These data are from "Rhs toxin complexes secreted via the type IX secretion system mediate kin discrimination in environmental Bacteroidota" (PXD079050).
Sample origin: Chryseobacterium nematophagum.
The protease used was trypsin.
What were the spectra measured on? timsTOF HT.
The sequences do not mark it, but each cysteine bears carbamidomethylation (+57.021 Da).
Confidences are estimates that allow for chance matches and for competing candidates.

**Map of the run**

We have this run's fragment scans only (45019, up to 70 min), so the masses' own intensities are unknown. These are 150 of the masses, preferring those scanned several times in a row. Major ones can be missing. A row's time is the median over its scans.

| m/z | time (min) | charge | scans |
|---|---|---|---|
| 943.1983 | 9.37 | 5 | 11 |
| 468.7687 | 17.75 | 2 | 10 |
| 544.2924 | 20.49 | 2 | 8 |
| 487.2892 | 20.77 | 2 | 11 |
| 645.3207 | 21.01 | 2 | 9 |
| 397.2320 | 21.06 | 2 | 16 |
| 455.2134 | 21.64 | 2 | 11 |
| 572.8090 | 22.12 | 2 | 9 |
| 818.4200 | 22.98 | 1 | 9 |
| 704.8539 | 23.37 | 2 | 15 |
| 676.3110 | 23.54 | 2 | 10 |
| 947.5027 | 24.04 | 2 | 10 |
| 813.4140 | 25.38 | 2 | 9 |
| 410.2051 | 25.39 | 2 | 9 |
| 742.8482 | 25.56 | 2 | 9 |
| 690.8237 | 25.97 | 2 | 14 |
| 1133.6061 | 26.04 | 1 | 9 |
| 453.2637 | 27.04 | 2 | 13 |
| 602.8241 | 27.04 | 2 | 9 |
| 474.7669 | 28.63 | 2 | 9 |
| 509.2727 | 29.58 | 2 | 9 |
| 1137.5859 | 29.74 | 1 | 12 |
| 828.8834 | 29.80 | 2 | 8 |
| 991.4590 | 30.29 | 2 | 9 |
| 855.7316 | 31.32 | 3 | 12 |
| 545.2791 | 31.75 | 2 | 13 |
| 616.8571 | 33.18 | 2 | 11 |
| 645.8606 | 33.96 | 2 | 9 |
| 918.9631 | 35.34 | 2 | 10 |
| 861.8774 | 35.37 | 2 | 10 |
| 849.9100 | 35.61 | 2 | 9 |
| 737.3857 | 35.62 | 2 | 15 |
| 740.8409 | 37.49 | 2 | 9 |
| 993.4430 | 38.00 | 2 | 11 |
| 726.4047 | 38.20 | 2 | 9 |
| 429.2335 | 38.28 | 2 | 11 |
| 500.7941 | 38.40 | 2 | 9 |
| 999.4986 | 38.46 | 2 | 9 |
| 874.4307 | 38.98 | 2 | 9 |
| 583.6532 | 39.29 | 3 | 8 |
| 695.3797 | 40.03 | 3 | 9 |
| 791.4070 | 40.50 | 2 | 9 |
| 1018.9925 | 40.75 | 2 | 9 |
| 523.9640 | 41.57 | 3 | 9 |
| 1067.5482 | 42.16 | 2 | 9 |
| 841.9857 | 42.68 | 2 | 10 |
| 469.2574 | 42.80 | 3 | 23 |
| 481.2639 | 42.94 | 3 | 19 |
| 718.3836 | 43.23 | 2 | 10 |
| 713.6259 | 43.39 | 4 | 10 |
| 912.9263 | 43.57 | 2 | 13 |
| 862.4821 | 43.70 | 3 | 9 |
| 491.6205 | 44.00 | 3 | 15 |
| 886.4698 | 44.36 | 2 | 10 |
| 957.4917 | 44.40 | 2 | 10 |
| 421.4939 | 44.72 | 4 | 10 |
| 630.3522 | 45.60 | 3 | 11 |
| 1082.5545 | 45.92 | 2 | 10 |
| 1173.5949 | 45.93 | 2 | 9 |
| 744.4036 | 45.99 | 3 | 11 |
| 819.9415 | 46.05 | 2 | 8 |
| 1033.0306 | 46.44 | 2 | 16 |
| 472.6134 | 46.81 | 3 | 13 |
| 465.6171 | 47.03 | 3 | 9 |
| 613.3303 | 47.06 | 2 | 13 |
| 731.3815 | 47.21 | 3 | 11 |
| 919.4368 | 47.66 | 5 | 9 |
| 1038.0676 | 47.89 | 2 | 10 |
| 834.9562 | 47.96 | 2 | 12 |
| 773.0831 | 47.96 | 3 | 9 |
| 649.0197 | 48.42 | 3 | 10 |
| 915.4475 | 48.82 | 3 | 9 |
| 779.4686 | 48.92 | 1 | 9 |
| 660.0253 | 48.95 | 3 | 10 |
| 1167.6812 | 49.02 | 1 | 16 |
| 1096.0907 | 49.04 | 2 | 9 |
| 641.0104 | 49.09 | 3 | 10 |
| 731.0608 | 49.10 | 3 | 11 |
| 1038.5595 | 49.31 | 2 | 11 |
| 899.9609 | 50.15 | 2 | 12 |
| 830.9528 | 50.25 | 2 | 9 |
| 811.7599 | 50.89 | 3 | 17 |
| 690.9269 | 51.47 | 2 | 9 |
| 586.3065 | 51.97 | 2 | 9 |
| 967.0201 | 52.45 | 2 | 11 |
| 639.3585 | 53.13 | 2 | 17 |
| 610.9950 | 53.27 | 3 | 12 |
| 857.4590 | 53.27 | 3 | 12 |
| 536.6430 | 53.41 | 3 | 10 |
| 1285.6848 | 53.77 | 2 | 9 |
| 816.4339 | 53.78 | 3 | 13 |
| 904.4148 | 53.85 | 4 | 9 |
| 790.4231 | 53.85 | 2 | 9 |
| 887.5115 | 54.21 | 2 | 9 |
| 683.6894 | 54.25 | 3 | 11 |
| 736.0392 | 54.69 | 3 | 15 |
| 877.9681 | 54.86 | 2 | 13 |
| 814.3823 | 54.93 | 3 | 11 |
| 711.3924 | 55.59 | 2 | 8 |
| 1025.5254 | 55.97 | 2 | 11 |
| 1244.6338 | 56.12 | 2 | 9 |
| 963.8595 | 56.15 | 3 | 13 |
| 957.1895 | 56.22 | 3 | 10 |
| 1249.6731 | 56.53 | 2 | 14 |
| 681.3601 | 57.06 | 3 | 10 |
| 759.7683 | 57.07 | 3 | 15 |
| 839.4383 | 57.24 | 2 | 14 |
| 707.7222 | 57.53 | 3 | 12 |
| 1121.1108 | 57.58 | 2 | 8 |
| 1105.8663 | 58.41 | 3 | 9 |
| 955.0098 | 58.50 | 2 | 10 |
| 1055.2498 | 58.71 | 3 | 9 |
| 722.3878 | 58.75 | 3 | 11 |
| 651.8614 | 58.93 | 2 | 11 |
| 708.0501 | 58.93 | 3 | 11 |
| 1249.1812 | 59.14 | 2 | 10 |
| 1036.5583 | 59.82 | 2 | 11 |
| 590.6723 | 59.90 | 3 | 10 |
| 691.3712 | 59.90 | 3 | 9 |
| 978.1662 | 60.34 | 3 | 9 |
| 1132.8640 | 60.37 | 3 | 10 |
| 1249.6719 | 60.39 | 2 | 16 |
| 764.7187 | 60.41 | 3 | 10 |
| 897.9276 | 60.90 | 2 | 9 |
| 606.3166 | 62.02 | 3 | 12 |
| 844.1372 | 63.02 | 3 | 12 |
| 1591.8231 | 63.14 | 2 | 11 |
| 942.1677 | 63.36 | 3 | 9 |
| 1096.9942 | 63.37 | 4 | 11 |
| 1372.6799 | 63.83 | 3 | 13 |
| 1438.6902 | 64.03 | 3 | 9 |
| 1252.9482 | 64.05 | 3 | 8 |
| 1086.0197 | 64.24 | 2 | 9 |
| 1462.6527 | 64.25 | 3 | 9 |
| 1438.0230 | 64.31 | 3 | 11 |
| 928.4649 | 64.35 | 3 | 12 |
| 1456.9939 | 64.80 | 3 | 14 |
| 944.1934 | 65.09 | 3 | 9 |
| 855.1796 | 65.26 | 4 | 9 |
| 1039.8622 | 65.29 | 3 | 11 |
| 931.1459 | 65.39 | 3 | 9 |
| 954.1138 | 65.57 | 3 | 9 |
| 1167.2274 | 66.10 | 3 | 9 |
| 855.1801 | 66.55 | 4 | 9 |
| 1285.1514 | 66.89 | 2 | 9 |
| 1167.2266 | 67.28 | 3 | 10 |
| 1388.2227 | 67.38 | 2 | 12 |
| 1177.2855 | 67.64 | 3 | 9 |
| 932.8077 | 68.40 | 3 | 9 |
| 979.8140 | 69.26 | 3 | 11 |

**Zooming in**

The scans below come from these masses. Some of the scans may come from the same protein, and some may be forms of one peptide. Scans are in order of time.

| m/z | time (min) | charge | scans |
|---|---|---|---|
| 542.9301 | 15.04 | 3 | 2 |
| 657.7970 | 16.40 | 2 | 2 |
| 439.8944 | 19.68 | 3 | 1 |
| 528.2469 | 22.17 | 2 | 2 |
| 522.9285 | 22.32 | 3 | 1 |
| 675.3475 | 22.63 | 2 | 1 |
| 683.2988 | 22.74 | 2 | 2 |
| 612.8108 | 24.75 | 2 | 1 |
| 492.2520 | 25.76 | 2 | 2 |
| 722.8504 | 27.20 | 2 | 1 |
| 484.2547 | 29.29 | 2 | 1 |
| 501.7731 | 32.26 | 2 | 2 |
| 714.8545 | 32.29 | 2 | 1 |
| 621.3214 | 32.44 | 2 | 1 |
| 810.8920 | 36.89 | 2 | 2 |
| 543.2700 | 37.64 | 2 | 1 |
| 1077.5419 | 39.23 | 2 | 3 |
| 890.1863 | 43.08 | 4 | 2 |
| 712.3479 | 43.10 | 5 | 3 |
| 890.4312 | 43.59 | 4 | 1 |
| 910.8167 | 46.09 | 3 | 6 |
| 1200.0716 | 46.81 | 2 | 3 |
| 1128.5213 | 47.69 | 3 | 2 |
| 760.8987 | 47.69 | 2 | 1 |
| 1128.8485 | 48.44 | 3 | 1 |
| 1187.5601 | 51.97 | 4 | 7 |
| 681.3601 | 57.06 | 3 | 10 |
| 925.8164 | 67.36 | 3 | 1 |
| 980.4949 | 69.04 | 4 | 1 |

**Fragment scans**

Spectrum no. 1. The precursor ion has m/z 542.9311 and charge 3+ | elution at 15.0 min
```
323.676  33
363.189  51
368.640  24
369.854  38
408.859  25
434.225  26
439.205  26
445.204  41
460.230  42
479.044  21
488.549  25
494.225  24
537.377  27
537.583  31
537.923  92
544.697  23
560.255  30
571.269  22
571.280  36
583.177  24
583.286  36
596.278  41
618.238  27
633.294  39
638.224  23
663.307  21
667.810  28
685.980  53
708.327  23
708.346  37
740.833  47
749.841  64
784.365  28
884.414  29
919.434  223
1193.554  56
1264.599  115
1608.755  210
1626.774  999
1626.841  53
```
Assigned peaks:
  363.189 y3 +SEK
  434.225 y4 +A
  571.280 y5 +H
  708.346 y6 +H
  323.676 b5(2+)
  919.434 b8 +SAD
  460.230 b8(2+)
  1193.554 b10 +HH
  1264.599 b11 +A
  740.833 b13(2+) +SE
  667.810 b12-NH3(2+)
  1626.774 precursor
Best hit: RRGEFSADHHASEK
Conf.: 0.90

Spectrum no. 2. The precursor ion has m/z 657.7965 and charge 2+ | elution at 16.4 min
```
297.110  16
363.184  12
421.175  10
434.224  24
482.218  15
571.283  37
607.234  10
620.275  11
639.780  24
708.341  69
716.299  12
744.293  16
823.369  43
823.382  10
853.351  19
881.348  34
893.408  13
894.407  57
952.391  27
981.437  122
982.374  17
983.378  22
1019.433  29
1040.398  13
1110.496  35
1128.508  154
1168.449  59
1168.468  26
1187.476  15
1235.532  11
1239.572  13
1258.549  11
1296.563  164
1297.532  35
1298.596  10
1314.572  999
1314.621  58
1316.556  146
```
Relative to scan 1, this peptide measures about 312.19 Da lighter. Shared peaks include that scan's y3, y4, y5 and y6. Shifted by that mass: scan 1's b8 to 607.234 (b6 here), b10 to 881.348 (b8 here), b11 to 952.391 (b9 here).
Assigned peaks:
  363.184 y3 +SEK
  434.224 y4 +A
  571.283 y5 +H
  708.341 y6 +H
  823.369 y7 +D
  894.407 y8 +A
  981.437 y9 +S
  1128.508 y10 +F
  421.175 b4
  607.234 b6 +AD
  744.293 b7 +H
  881.348 b8 +H
  952.391 b9 +A
  1168.468 b11 +SE
  482.218 y9-H2O(2+)
  1110.496 y10-H2O
  620.275 y11-H2O(2+)
  716.299 a7
  1314.572 precursor
Best hit: GEFSADHHASEK
Conf.: 0.99

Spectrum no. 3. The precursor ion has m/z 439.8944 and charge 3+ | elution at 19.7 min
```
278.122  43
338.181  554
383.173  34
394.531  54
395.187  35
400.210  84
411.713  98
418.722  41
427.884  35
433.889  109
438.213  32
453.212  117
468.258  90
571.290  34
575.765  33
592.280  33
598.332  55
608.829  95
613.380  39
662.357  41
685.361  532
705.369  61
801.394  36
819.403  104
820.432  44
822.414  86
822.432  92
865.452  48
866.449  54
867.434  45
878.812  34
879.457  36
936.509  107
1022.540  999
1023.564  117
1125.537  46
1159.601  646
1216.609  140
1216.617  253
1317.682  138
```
Assigned peaks:
  338.181 y2 +YR
  453.212 y3 +D
  418.722 y6(2+) +NLR
  468.258 y7(2+) +V
  1022.540 y8 +S
  1159.601 y9 +H
  1216.617 y10 +G
  383.173 b4
  865.452 b8
  592.280 y4-NH3
  705.369 y5-NH3
  819.403 y6-NH3
  571.290 y9-H2O(2+)
  278.122 b3-H2O
  1125.537 b10-H2O
  433.889 precursor-H2O(3+)
  438.213 internal HSVN
Best hit: TGHSVNLRDYR
Conf.: 0.99

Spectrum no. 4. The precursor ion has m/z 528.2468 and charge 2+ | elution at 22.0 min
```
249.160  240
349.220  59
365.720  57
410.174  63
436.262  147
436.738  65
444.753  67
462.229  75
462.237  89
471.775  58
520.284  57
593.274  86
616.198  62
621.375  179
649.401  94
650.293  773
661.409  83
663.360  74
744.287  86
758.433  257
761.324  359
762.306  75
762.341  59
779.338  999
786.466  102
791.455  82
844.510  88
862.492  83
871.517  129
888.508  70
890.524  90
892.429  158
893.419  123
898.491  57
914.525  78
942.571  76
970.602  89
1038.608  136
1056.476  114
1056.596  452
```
Assigned peaks:
  462.229 y4
  593.274 y5 +M
  650.293 y6 +G
  779.338 y7 +E
  892.429 y8 +L
  761.324 y7-H2O
  762.306 y7-NH3
  249.160 a2
Best hit: YLEGMSNNK
Conf.: 0.99

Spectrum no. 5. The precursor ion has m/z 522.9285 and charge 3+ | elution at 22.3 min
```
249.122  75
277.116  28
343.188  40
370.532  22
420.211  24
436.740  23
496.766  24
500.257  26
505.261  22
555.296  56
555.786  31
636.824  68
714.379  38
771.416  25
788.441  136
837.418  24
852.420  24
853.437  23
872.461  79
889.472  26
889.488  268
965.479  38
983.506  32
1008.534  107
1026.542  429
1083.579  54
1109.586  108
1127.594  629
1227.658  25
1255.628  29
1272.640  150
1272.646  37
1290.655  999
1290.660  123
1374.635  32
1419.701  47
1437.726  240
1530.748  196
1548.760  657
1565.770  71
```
Assigned peaks:
  788.441 y7
  889.488 y8 +T
  1026.542 y9 +H
  1127.594 y10 +T
  1290.655 y11 +Y
  1437.726 y12 +F
  277.116 b2 +EF
  500.257 y4-NH3
  771.416 y7-NH3
  872.461 y8-NH3
  436.740 y8-NH3(2+)
  1008.534 y9-H2O
  505.261 y9-NH3(2+)
  1109.586 y10-H2O
  555.296 y10-H2O(2+)
  555.786 y10-NH3(2+)
  1272.646 y11-H2O
  636.824 y11-H2O(2+)
  1419.701 y12-H2O
  1374.635 b12-H2O
  249.122 a2
Best hit: EFYTHTGTLRGER
Conf.: 0.99

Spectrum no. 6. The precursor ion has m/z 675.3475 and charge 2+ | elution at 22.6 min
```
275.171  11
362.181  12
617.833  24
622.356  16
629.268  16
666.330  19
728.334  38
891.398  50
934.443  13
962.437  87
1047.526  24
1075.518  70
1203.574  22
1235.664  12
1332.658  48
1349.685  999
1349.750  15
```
Assigned peaks:
  275.171 y2 +QK
  622.356 y5 +YAI
  617.833 y10(2+)
  629.268 b5
  728.334 b6 +V
  891.398 b7 +Y
  962.437 b8 +A
  1075.518 b9 +I
  1203.574 b10 +Q
  934.443 a8
  1047.526 a9
  666.330 precursor-H2O(2+)
  1349.685 precursor
Best hit: DRNNEVYAIQK
Conf.: 0.99

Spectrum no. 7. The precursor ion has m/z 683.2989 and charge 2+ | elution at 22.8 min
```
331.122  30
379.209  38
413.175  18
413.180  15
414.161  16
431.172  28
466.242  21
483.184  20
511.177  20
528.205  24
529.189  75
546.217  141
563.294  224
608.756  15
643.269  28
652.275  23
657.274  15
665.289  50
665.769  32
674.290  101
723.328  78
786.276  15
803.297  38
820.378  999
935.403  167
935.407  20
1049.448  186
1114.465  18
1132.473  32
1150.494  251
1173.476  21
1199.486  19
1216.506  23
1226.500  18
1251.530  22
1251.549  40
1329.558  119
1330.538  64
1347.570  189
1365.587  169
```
Assigned peaks:
  379.209 y3 +GFR
  466.242 y4 +S
  563.294 y5 +P
  723.328 y6 +C
  820.378 y7 +P
  935.403 y8 +D
  1049.448 y9 +N
  1150.494 y10 +T
  1251.549 y11 +T
  546.217 b5
  643.269 b6 +P
  803.297 b7 +C
  413.180 b4-H2O
  414.161 b4-NH3
  528.205 b5-H2O
  529.189 b5-NH3
  786.276 b7-NH3
  674.290 precursor-H2O(2+)
  1365.587 precursor
  331.122 internal TND
Best hit: NTTNDPCPSGFR
Conf.: 0.99

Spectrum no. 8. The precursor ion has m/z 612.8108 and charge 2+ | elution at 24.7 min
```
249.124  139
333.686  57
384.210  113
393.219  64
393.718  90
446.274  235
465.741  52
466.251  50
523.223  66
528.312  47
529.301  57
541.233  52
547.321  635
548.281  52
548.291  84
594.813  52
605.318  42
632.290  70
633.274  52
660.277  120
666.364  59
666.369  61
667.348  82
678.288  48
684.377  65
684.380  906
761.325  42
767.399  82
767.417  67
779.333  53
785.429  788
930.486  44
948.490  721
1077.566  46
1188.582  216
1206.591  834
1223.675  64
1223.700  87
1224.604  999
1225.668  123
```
Compared with scan 5, the neutral mass is about 342.16 Da lighter. Shifted by that mass: scan 5's y7 to 446.274 (y4 here), y8 to 547.321 (y5 here), y9 to 684.380 (y6 here), y10 to 785.429 (y7 here), y11 to 948.490 (y8 here).
Assigned peaks:
  446.274 y4
  547.321 y5 +T
  684.380 y6 +H
  785.429 y7 +T
  393.219 y7(2+)
  948.490 y8 +Y
  548.281 y9(2+) +F
  541.233 b4
  678.288 b5 +H
  779.333 b6 +T
  666.369 y6-H2O
  667.348 y6-NH3
  333.686 y6-H2O(2+)
  767.417 y7-H2O
  384.210 y7-H2O(2+)
  930.486 y8-H2O
  465.741 y8-H2O(2+)
  523.223 b4-H2O
  660.277 b5-H2O
  761.325 b6-H2O
  249.124 a2
  1224.604 precursor
Best hit: EFYTHTGTLR
Conf.: 0.99

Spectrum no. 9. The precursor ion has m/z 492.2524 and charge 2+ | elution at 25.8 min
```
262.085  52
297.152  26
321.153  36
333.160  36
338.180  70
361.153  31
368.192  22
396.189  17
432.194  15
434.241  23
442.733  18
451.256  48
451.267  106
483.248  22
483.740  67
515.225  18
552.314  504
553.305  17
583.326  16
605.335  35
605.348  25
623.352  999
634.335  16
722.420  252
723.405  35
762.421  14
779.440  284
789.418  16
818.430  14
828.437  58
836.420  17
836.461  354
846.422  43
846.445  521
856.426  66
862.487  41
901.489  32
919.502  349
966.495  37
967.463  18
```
Assigned peaks:
  338.180 y2 +YR
  451.267 y3 +I
  552.314 y4 +T
  623.352 y5 +A
  722.420 y6 +V
  779.440 y7 +G
  836.461 y8 +G
  262.085 b3 +M[Oxidation]GG
  361.153 b4 +V
  432.194 b5 +A
  321.153 y2-NH3
  434.241 y3-NH3
  605.335 y5-H2O
  762.421 y7-NH3
  368.192 b5-CH4SO
  515.225 b6-H2O
  333.160 a4
  483.248 precursor-H2O(2+)
  483.740 precursor-NH3(2+)
Best hit: M[Oxidation]GGVATIYR
Conf.: 0.99

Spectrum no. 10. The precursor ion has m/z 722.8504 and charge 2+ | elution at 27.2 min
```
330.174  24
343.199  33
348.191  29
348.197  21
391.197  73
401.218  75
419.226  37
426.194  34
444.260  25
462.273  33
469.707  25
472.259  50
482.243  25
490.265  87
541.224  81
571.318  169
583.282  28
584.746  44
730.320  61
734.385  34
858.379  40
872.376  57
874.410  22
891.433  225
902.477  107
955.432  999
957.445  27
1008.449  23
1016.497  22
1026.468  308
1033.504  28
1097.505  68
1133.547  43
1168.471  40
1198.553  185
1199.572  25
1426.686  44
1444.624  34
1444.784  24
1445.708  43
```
Assigned peaks:
  583.282 y5
  730.320 y6 +M[Oxidation]
  858.379 y7 +Q
  955.432 y8 +P
  1026.468 y9 +A
  1097.505 y10 +A
  1198.553 y11 +T
  348.191 b3 +FVT
  419.226 b4 +A
  490.265 b5 +A
  891.433 y8-CH4SO
  469.707 y8-NH3(2+)
  1008.449 y9-H2O
  1033.504 y10-CH4SO
  401.218 b4-H2O
  472.259 b5-H2O
  462.273 a5
  343.199 internal VTAA
Best hit: FVTAAPQM[Oxidation]TYSGR
Conf.: 0.99

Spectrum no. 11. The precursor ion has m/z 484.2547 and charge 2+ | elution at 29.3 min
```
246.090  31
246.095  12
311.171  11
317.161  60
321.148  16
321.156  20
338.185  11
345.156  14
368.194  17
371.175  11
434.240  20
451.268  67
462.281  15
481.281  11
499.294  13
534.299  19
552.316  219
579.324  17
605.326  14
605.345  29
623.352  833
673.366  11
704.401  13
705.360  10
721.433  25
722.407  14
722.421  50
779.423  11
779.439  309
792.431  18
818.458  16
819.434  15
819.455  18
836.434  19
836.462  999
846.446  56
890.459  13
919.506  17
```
Compared with scan 9, this peptide measures about 16.00 Da lighter. Shared peaks include scan 9's y2, y3, y4, y5, y6, y7 and y8. Moved by the same mass: that scan's b3 to 246.090, b4 to 345.156.
Assigned peaks:
  338.185 y2 +YR
  451.268 y3 +I
  552.316 y4 +T
  623.352 y5 +A
  722.421 y6 +V
  779.439 y7 +G
  836.462 y8 +G
  246.090 b3 +MGG
  345.156 b4 +V
  321.156 y2-NH3
  434.240 y3-NH3
  534.299 y4-H2O
  605.345 y5-H2O
  704.401 y6-H2O
  818.458 y8-H2O
  819.434 y8-NH3
Best hit: MGGVATIYR
Conf.: 0.99

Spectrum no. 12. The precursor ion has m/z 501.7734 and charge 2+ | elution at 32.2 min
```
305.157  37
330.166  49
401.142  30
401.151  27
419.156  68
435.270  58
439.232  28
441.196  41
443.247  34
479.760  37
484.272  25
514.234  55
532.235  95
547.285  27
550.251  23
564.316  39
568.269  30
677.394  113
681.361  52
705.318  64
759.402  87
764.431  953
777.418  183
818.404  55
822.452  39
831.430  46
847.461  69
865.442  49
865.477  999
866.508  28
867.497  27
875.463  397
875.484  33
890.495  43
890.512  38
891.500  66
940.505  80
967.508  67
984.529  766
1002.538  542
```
Assigned peaks:
  435.270 y3 +LFR
  564.316 y4 +E
  677.394 y5 +L
  764.431 y6 +S
  865.477 y7 +T
  439.232 b4
  568.269 b5 +E
  681.361 b6 +L
  305.157 y2-NH3
  547.285 y4-NH3
  847.461 y7-H2O
  1002.538 precursor
  330.166 internal SLE
  443.247 internal SLEL
Best hit: HTSLELFR
Conf.: 0.99

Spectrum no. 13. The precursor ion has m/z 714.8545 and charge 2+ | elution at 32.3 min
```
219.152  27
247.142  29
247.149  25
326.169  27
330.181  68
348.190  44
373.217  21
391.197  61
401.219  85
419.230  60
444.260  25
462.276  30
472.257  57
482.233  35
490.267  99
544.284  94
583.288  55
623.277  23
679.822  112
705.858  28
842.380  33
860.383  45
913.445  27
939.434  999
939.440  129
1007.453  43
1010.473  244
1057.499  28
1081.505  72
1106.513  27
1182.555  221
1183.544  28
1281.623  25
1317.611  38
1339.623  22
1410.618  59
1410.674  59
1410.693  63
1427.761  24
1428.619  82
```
Compared with scan 10, this peptide measures about 15.99 Da lighter. Shared peaks include that scan's b3, b4, b5 and y5. Moved by the same mass: that scan's y7 to 842.380, y8 to 939.434, y9 to 1010.473, y10 to 1081.505, y11 to 1182.555.
Assigned peaks:
  482.233 y4
  583.288 y5 +T
  842.380 y7 +QM
  939.434 y8 +P
  1010.473 y9 +A
  1081.505 y10 +A
  1182.555 y11 +T
  1281.623 y12 +V
  247.142 b2 +FV
  348.190 b3 +T
  419.230 b4 +A
  490.267 b5 +A
  330.181 b3-H2O
  401.219 b4-H2O
  472.257 b5-H2O
  219.152 a2
  705.858 precursor-H2O(2+)
Best hit: FVTAAPQMTYSGR
Conf.: 0.99

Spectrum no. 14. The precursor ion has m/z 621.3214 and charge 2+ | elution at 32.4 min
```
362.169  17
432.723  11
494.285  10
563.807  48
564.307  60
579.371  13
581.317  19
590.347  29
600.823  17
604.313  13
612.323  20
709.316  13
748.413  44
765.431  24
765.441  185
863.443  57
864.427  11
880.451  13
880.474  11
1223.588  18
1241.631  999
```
Assigned peaks:
  494.285 y3 +YRR
  765.441 y6 +GTL
  880.474 y7 +D
  563.807 y9(2+) +FV
  362.169 b3 +DFV
  590.347 y4-NH3
  748.413 y6-NH3
  863.443 y7-NH3
  612.323 precursor-H2O(2+)
  1241.631 precursor
  564.307 y9(2+) 13C
Best hit: DFVDGTLYRR
Conf.: 0.90

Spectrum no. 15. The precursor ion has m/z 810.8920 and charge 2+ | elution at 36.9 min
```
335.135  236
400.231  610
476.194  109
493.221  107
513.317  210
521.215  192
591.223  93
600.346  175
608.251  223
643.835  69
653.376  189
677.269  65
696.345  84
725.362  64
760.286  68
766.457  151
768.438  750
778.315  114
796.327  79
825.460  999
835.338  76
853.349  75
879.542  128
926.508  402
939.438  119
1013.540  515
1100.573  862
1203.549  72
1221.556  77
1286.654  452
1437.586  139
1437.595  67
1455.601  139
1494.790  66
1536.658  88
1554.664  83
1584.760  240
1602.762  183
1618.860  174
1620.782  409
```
Assigned peaks:
  400.231 y4
  513.317 y5 +L
  600.346 y6 +S
  768.438 y8 +PA
  825.460 y9 +G
  926.508 y10 +T
  1013.540 y11 +S
  1100.573 y12 +S
  1286.654 y13 +W
  643.835 y13(2+)
  725.362 y14(2+) +Y
  335.135 b3 +GNY
  521.215 b4 +W
  608.251 b5 +S
  796.327 b7 +ST
  853.349 b8 +G
  1221.556 b12
  653.376 y7-H2O
  591.223 b5-NH3
  677.269 b6-H2O
  778.315 b7-H2O
  835.338 b8-H2O
  1203.549 b12-H2O
  493.221 a4
  1620.782 precursor
Best hit: GNYWSSTGPASLPGAR
Conf.: 0.99

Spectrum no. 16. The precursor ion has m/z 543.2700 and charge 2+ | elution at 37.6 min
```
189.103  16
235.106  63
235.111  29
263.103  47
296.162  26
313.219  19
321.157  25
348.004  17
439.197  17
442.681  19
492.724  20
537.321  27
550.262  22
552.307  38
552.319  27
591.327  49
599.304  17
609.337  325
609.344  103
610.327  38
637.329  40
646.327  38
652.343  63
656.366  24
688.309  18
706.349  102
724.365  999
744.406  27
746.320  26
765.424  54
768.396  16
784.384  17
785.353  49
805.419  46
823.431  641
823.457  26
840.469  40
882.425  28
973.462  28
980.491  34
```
Assigned peaks:
  552.319 y4
  609.337 y5 +G
  724.365 y6 +D
  823.431 y7 +V
  263.103 b2 +DF
  321.157 y2-NH3
  591.327 y5-H2O
  706.349 y6-H2O
  805.419 y7-H2O
  235.106 a2
Best hit: DFVDGTLYR
Conf.: 0.99

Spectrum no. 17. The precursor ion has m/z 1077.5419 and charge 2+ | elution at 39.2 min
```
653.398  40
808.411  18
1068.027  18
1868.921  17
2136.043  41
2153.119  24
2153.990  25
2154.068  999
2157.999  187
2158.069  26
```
Assigned peaks:
  653.398 y6
  1868.921 y18
  808.411 b7
  2154.068 precursor
Best hit: VWASHNLGADTSFDPNVPVK
Conf.: 0.60

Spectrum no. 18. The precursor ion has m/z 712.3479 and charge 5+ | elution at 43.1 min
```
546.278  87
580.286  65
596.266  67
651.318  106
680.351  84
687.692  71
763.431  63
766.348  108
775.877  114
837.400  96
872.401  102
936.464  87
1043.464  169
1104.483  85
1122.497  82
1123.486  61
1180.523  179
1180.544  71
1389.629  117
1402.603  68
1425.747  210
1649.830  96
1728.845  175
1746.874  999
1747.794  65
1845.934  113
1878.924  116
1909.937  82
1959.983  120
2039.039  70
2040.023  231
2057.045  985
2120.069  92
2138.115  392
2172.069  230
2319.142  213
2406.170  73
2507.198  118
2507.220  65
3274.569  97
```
Assigned peaks:
  546.278 y4
  872.401 y6 +YY
  1043.464 y8 +GN
  1180.523 y9 +H
  775.877 y12(2+) +KEI
  1649.830 y13 +V
  1746.874 y14 +P
  1845.934 y15 +V
  1959.983 y16 +N
  2057.045 y17 +P
  2172.069 y18 +D
  2319.142 y19 +F
  2406.170 y20 +S
  2507.220 y21 +T
  936.464 b9
  1728.845 y14-H2O
  2039.039 y17-H2O
  2040.023 y17-NH3
Best hit: VWASHNLGADTSFDPNVPVKEIHGNYYQWGR
Conf.: 0.99

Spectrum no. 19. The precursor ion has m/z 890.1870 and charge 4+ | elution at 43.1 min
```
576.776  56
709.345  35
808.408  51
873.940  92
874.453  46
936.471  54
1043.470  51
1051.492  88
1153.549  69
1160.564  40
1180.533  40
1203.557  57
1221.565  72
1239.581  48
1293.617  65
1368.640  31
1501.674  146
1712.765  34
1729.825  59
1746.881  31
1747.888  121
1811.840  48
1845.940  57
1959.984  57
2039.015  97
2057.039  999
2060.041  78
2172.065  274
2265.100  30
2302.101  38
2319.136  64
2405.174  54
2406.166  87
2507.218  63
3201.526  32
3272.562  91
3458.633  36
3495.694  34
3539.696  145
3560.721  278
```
The same neutral mass as scan 18, in a different charge state and at about the same time. The peaks in common include that scan's y14, y15, y16, y17, y18, y19, y20 and y21.
Assigned peaks:
  709.345 y5
  1043.470 y8 +GNY
  1180.533 y9 +H
  1293.617 y10 +I
  1746.881 y14
  873.940 y14(2+)
  1845.940 y15 +V
  1959.984 y16 +N
  2057.039 y17 +P
  2172.065 y18 +D
  2319.136 y19 +F
  2406.166 y20 +S
  2507.218 y21 +T
  3201.526 y28
  3272.562 y29 +A
  3458.633 y30 +W
  1729.825 y30(2+)
  1153.549 y30(3+)
  808.408 b7
  936.471 b9 +GA
  1051.492 b10 +D
  576.776 b11(2+) +T
  1239.581 b12 +S
  1501.674 b14 +FD
  1712.765 b16 +PN
  1811.840 b17 +V
  2265.100 b21
  2039.015 y17-H2O
  2302.101 y19-NH3
  1221.565 b12-H2O
  1368.640 b13-H2O
Best hit: VWASHNLGADTSFDPNVPVKEIHGNYYQWGR
Conf.: 0.99

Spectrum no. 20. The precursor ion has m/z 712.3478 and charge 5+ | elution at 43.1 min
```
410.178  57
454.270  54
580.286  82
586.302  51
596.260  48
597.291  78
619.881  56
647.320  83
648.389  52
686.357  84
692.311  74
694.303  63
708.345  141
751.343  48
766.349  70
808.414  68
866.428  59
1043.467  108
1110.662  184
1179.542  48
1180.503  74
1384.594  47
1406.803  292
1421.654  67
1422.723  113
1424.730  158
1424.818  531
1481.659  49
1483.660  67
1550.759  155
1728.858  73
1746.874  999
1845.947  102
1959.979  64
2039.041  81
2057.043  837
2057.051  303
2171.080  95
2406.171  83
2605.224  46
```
The same precursor as scan 18 and at about the same time. Shared peaks include that scan's y8, y14, y15, y16, y17 and y20.
Assigned peaks:
  1043.467 y8
  647.320 y10(2+) +IH
  1550.759 y12 +KE
  1746.874 y14 +PV
  1845.947 y15 +V
  1959.979 y16 +N
  2057.043 y17 +P
  686.357 y17(3+)
  2406.171 y20 +SFD
  808.414 b7
  751.343 b14(2+)
  692.311 y5-NH3
  1728.858 y14-H2O
  2039.041 y17-H2O
  2605.224 y22-NH3
  1483.660 b14-H2O
  410.178 internal ASHN
  454.270 internal PVKE
Best hit: VWASHNLGADTSFDPNVPVKEIHGNYYQWGR
Conf.: 0.90

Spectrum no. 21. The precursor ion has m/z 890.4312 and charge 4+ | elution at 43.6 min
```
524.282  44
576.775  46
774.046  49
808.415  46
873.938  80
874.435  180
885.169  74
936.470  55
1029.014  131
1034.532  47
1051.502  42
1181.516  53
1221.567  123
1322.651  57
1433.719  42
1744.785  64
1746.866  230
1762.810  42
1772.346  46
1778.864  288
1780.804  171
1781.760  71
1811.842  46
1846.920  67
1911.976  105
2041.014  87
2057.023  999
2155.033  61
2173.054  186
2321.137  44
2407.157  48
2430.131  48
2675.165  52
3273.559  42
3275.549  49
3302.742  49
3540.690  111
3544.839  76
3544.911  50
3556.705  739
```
Assigned peaks:
  1746.866 y14
  873.938 y14(2+)
  2057.023 y17 +PNV
  1029.014 y17(2+)
  808.415 b7
  936.470 b9 +GA
  1051.502 b10 +D
  576.775 b11(2+) +T
  1811.842 b17
  2155.033 y18-NH3
  1221.567 b12-H2O
  874.435 y14(2+) 13C
Best hit: VWASHNLGADTSFDPNVPVKEIHGNYYQWGR isolated at M+1
Conf.: 0.35
Alternatives: VWASHNLGADTSFDPNVPVKEIHGNYYQ[Deamidated]WGR (confidence 0.10); VWASHNLGADTSFDPNVPVKEIHGN[Deamidated]YYQWGR (confidence 0.05)

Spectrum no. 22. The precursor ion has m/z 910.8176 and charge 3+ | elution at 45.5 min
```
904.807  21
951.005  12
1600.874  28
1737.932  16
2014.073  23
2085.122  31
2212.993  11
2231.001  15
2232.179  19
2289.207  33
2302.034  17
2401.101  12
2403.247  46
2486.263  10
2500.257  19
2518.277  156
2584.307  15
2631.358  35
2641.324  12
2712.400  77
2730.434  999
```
Assigned peaks: no ion series assigned
Best hit: no confident match

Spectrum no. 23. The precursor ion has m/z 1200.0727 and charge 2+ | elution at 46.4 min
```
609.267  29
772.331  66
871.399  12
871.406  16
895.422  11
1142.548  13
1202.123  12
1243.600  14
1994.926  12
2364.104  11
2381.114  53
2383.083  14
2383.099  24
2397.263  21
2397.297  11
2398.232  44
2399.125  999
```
Assigned peaks:
  609.267 y6
  772.331 y7 +Y
  871.399 y8 +V
  1142.548 y11 +SAL
  1243.600 y12 +T
  1994.926 y19
  895.422 b9
  2399.125 precursor
Best hit: IGSFTSSNTNFTSALVYSCGASK
Conf.: 0.90

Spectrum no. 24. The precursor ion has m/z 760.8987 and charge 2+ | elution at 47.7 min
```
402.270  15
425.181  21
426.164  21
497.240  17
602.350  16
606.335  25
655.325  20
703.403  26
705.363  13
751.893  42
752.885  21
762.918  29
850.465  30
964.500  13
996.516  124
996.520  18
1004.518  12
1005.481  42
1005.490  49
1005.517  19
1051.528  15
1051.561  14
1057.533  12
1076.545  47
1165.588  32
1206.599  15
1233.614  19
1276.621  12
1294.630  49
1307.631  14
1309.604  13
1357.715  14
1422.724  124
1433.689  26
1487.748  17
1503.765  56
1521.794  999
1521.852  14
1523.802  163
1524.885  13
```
Assigned peaks:
  606.335 y6
  1005.517 y10
  1076.545 y11 +A
  751.893 precursor-H2O(2+)
Best hit: LVTMAGN[Deamidated]NLGFIGGR
Conf.: 0.30
Alternatives: LVTMAGNN[Deamidated]LGFIGGR (confidence 0.25)
The peaks do not settle the modification site.

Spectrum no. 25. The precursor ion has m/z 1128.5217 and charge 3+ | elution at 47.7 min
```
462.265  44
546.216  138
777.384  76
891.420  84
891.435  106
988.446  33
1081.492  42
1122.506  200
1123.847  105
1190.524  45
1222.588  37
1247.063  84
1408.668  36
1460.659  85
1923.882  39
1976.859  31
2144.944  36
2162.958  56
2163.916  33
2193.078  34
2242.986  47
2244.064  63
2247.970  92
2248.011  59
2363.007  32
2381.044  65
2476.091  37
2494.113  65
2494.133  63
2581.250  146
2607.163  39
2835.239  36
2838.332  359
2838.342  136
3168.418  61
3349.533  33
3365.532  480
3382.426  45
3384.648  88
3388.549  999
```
Compared with scan 7, this peptide measures about 2017.96 Da heavier. Recurring here: scan 7's b5. Shifted by that mass: that scan's y5 to 2581.250 (y23 here), y7 to 2838.332 (y25 here), y10 to 3168.418 (y28 here).
Assigned peaks:
  462.265 y4
  777.384 y7 +NNS
  891.435 y8 +N
  1222.588 y11 +SML
  1408.668 y12 +W
  1923.882 y17
  2193.078 y19 +RL
  2581.250 y23
  2838.332 y25 +PC
  3168.418 y28 +TND
  546.216 b5
  1460.659 b13
  988.446 b18(2+)
  1081.492 b19(2+) +W
  1190.524 b21(2+) +SM
  1247.063 b22(2+) +L
  2607.163 b23 +N
  2835.239 b25 +NN
  2144.944 b19-NH3
  2363.007 b21-NH3
  2476.091 b22-NH3
  1122.506 precursor-H2O(3+)
Best hit: NTTNDPCPSGFRLPTSTEWSMLNNNSSVTR
Conf.: 0.90

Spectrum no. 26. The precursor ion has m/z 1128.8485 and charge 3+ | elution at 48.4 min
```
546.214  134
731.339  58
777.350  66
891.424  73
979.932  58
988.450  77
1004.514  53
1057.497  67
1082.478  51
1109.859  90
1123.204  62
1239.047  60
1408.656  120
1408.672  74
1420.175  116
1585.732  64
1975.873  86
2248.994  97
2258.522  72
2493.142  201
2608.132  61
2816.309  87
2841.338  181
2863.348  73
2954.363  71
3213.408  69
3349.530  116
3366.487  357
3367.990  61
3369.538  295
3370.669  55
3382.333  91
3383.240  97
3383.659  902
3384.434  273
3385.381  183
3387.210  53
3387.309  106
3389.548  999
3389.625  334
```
Assigned peaks:
  891.424 y8
  1004.514 y9 +L
  1408.656 y12 +WSM
  546.214 b5
  1975.873 b18
  988.450 b18(2+)
  2248.994 b20 +WS
  2493.142 b22 +ML
  979.932 b18-NH3(2+)
Best hit: NTTNDPCPSGFRLPTSTEWSMLNNNSSVTR isolated at M+1
Conf.: 0.55

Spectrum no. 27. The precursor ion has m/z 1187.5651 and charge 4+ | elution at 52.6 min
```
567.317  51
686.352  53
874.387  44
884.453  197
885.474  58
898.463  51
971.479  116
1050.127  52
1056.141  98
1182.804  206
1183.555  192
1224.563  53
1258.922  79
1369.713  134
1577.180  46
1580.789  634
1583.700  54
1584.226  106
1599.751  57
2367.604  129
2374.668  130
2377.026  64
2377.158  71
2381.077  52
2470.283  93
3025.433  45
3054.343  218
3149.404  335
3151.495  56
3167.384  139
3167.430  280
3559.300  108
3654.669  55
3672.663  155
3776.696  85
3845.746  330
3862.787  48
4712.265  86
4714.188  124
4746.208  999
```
Assigned peaks: no ion series assigned
Best hit: no confident match

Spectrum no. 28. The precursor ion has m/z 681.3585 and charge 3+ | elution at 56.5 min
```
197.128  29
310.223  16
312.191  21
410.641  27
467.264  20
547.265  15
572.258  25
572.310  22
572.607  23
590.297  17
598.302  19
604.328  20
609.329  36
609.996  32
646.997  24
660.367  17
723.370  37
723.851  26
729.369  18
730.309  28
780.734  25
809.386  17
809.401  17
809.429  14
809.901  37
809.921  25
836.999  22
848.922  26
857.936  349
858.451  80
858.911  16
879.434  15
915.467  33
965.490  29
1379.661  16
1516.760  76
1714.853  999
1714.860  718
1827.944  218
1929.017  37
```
Assigned peaks:
  609.329 y5
  723.370 y12(2+)
  1516.760 y13 +A
  809.401 y14(2+) +T
  1714.853 y15 +P
  857.936 y15(2+)
  1827.944 y16 +L
  1929.017 y17 +T
  848.922 y15-H2O(2+)
  197.128 b2-H2O
  312.191 internal TLP
Best hit: LTLPTAGFRDFVDGTLYR
Conf.: 0.90

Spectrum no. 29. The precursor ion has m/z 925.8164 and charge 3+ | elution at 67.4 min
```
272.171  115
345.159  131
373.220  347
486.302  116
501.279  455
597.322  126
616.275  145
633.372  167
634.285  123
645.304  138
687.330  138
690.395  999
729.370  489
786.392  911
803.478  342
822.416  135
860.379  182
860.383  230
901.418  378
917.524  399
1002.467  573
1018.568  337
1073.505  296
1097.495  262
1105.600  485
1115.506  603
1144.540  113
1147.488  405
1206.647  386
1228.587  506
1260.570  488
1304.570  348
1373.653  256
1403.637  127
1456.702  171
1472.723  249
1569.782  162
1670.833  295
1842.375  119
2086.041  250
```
Assigned peaks:
  272.171 y2 +PR
  373.220 y3 +T
  486.302 y4 +L
  633.372 y5 +F
  690.395 y6 +G
  803.478 y7 +L
  917.524 y8 +N
  1018.568 y9 +T
  1105.600 y10 +S
  1206.647 y11 +T
  634.285 b7
  860.383 b9 +PE
  1115.506 b12 +PSA
  1228.587 b13 +I
  1456.702 b15 +LD
  1569.782 b16 +L
  1670.833 b17 +T
  2086.041 b21
  501.279 y9-NH3(2+)
  616.275 b7-H2O
  1097.495 b12-H2O
  597.322 internal PSAILD
Best hit: IGMGTSSPEPSAILDLTSTNLGFLTPR
Conf.: 0.99
Probable second peptide in the scan: NMVTGAAQMDGAILVCAATDGPMPQTR (3+), giving b3 345.159, b7 645.304, y6 729.370, y7 786.392, y8 901.418, y9 1002.467, y10 1073.505, y11 1144.540, b12 1147.488, b13 1260.570, y12 1304.570, b14 1373.653, y13 1403.637, b15 1472.723

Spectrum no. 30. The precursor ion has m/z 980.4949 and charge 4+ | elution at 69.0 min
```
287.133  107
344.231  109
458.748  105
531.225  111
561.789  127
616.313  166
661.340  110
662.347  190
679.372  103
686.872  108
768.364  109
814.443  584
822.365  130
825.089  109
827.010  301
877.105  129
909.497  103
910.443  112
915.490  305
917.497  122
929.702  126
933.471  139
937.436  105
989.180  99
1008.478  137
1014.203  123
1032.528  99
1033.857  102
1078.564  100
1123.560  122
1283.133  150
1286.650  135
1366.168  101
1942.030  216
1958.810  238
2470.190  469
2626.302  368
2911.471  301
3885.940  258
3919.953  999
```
Assigned peaks:
  814.443 y7
  915.490 y8 +T
  1078.564 y9 +Y
  2470.190 y21
  2626.302 y23 +GV
  933.471 y25(3+) +AT
  2911.471 y26 +I
  661.340 b6
  937.436 b8 +FE
  1008.478 b9 +A
  1283.133 b24(2+)
  1942.030 y17-H2O
  531.225 b5-NH3
Best hit: FTGNQLFEAIATGVYTMDQHGAIVYIYTPADEVKR
Conf.: 0.90

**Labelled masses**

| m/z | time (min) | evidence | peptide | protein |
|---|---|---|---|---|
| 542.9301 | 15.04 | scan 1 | RRGEFSADHHASEK | Uridine phosphorylase (A0A3M7TG84) |
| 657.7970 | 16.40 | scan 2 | GEFSADHHASEK | Uridine phosphorylase (A0A3M7TG84) |
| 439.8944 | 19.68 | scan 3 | TGHSVNLRDYR | T9SS C-terminal target domain-containing protein (A0A3M7LF51) |
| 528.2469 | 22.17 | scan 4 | YLEGMSNNK | T9SS C-terminal target domain-containing protein (A0A3M7LF51) |
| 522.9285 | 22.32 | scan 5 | EFYTHTGTLRGER | Uridine phosphorylase (A0A3M7TG84) |
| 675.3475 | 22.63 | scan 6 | DRNNEVYAIQK | T9SS C-terminal target domain-containing protein (A0A3M7LF51) |
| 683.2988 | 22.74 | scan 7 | NTTNDPCPSGFR | Uncharacterized protein (A0A3M7LBG2) |
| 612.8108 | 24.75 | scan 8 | EFYTHTGTLR | Uridine phosphorylase (A0A3M7TG84) |
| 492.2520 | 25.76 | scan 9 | M[Oxidation]GGVATIYR | Uncharacterized protein (A0A3M7LBG2) |
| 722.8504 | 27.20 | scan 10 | FVTAAPQM[Oxidation]TYSGR | T9SS C-terminal target domain-containing protein (A0A3M7LF51) |
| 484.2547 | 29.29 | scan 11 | MGGVATIYR | Uncharacterized protein (A0A3M7LBG2) |
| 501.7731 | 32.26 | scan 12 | HTSLELFR | Uridine phosphorylase (A0A3M7TG84) |
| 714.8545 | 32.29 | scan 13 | FVTAAPQMTYSGR | T9SS C-terminal target domain-containing protein (A0A3M7LF51) |
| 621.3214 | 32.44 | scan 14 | DFVDGTLYRR | Uncharacterized protein (A0A3M7LBG2) |
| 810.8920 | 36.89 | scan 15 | GNYWSSTGPASLPGAR | Uncharacterized protein (A0A3M7LBG2) |
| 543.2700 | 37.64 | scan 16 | DFVDGTLYR | Uncharacterized protein (A0A3M7LBG2) |
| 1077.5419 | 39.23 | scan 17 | VWASHNLGADTSFDPNVPVK (uncertain) | Uncharacterized protein (A0A3M7LBG2), if the peptide is right |
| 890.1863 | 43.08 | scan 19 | VWASHNLGADTSFDPNVPVKEIHGNYYQWGR | Uncharacterized protein (A0A3M7LBG2) |
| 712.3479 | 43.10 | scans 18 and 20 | VWASHNLGADTSFDPNVPVKEIHGNYYQWGR | Uncharacterized protein (A0A3M7LBG2) |
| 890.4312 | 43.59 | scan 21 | VWASHNLGADTSFDPNVPVKEIHGNYYQWGR isolated at M+1 (only a guess) | Uncharacterized protein (A0A3M7LBG2), if the peptide is right |
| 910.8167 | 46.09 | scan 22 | unknown | - |
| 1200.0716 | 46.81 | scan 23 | IGSFTSSNTNFTSALVYSCGASK | Uncharacterized protein (A0A3M7LBG2) |
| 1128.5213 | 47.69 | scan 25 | NTTNDPCPSGFRLPTSTEWSMLNNNSSVTR | Uncharacterized protein (A0A3M7LBG2) |
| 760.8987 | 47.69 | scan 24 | LVTMAGN[Deamidated]NLGFIGGR (only a guess) | Uncharacterized protein (A0A3M7LBG2), if the peptide is right |
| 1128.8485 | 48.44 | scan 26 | NTTNDPCPSGFRLPTSTEWSMLNNNSSVTR isolated at M+1 (uncertain) | Uncharacterized protein (A0A3M7LBG2), if the peptide is right |
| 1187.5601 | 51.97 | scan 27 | unknown | - |
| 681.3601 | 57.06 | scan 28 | LTLPTAGFRDFVDGTLYR | Uncharacterized protein (A0A3M7LBG2) |
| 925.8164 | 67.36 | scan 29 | IGMGTSSPEPSAILDLTSTNLGFLTPR | Uncharacterized protein (A0A3M7LBG2) |
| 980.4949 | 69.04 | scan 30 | FTGNQLFEAIATGVYTMDQHGAIVYIYTPADEVKR | Uncharacterized protein (A0A3M7LBG2) |

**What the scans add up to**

- Scans 1, 2, 5, 8 and 12: 5 peptides of Uridine phosphorylase (D1631_10225, A0A3M7TG84). These scans cover residues 59-71, 108-115 and 259-272 of its 284 residues.
- Scans 3, 4, 6, 10 and 13: 4 peptides of T9SS C-terminal target domain-containing protein (D1632_11065, A0A3M7LF51). These scans cover residues 259-269, 392-400, 408-418 and 466-478 of its 623 residues.
- Scans 7, 9, 11, 14, 15, 16, 18, 19, 20, 23, 25, 28, 29 and 30: 11 peptides of Uncharacterized protein (D1632_14965, A0A3M7LBG2). These scans cover residues 53-87, 112-120, 145-171, 443-473, 511-582 and 586-601 of its 629 residues. Scans 17, 21, 24 and 26 may belong here too.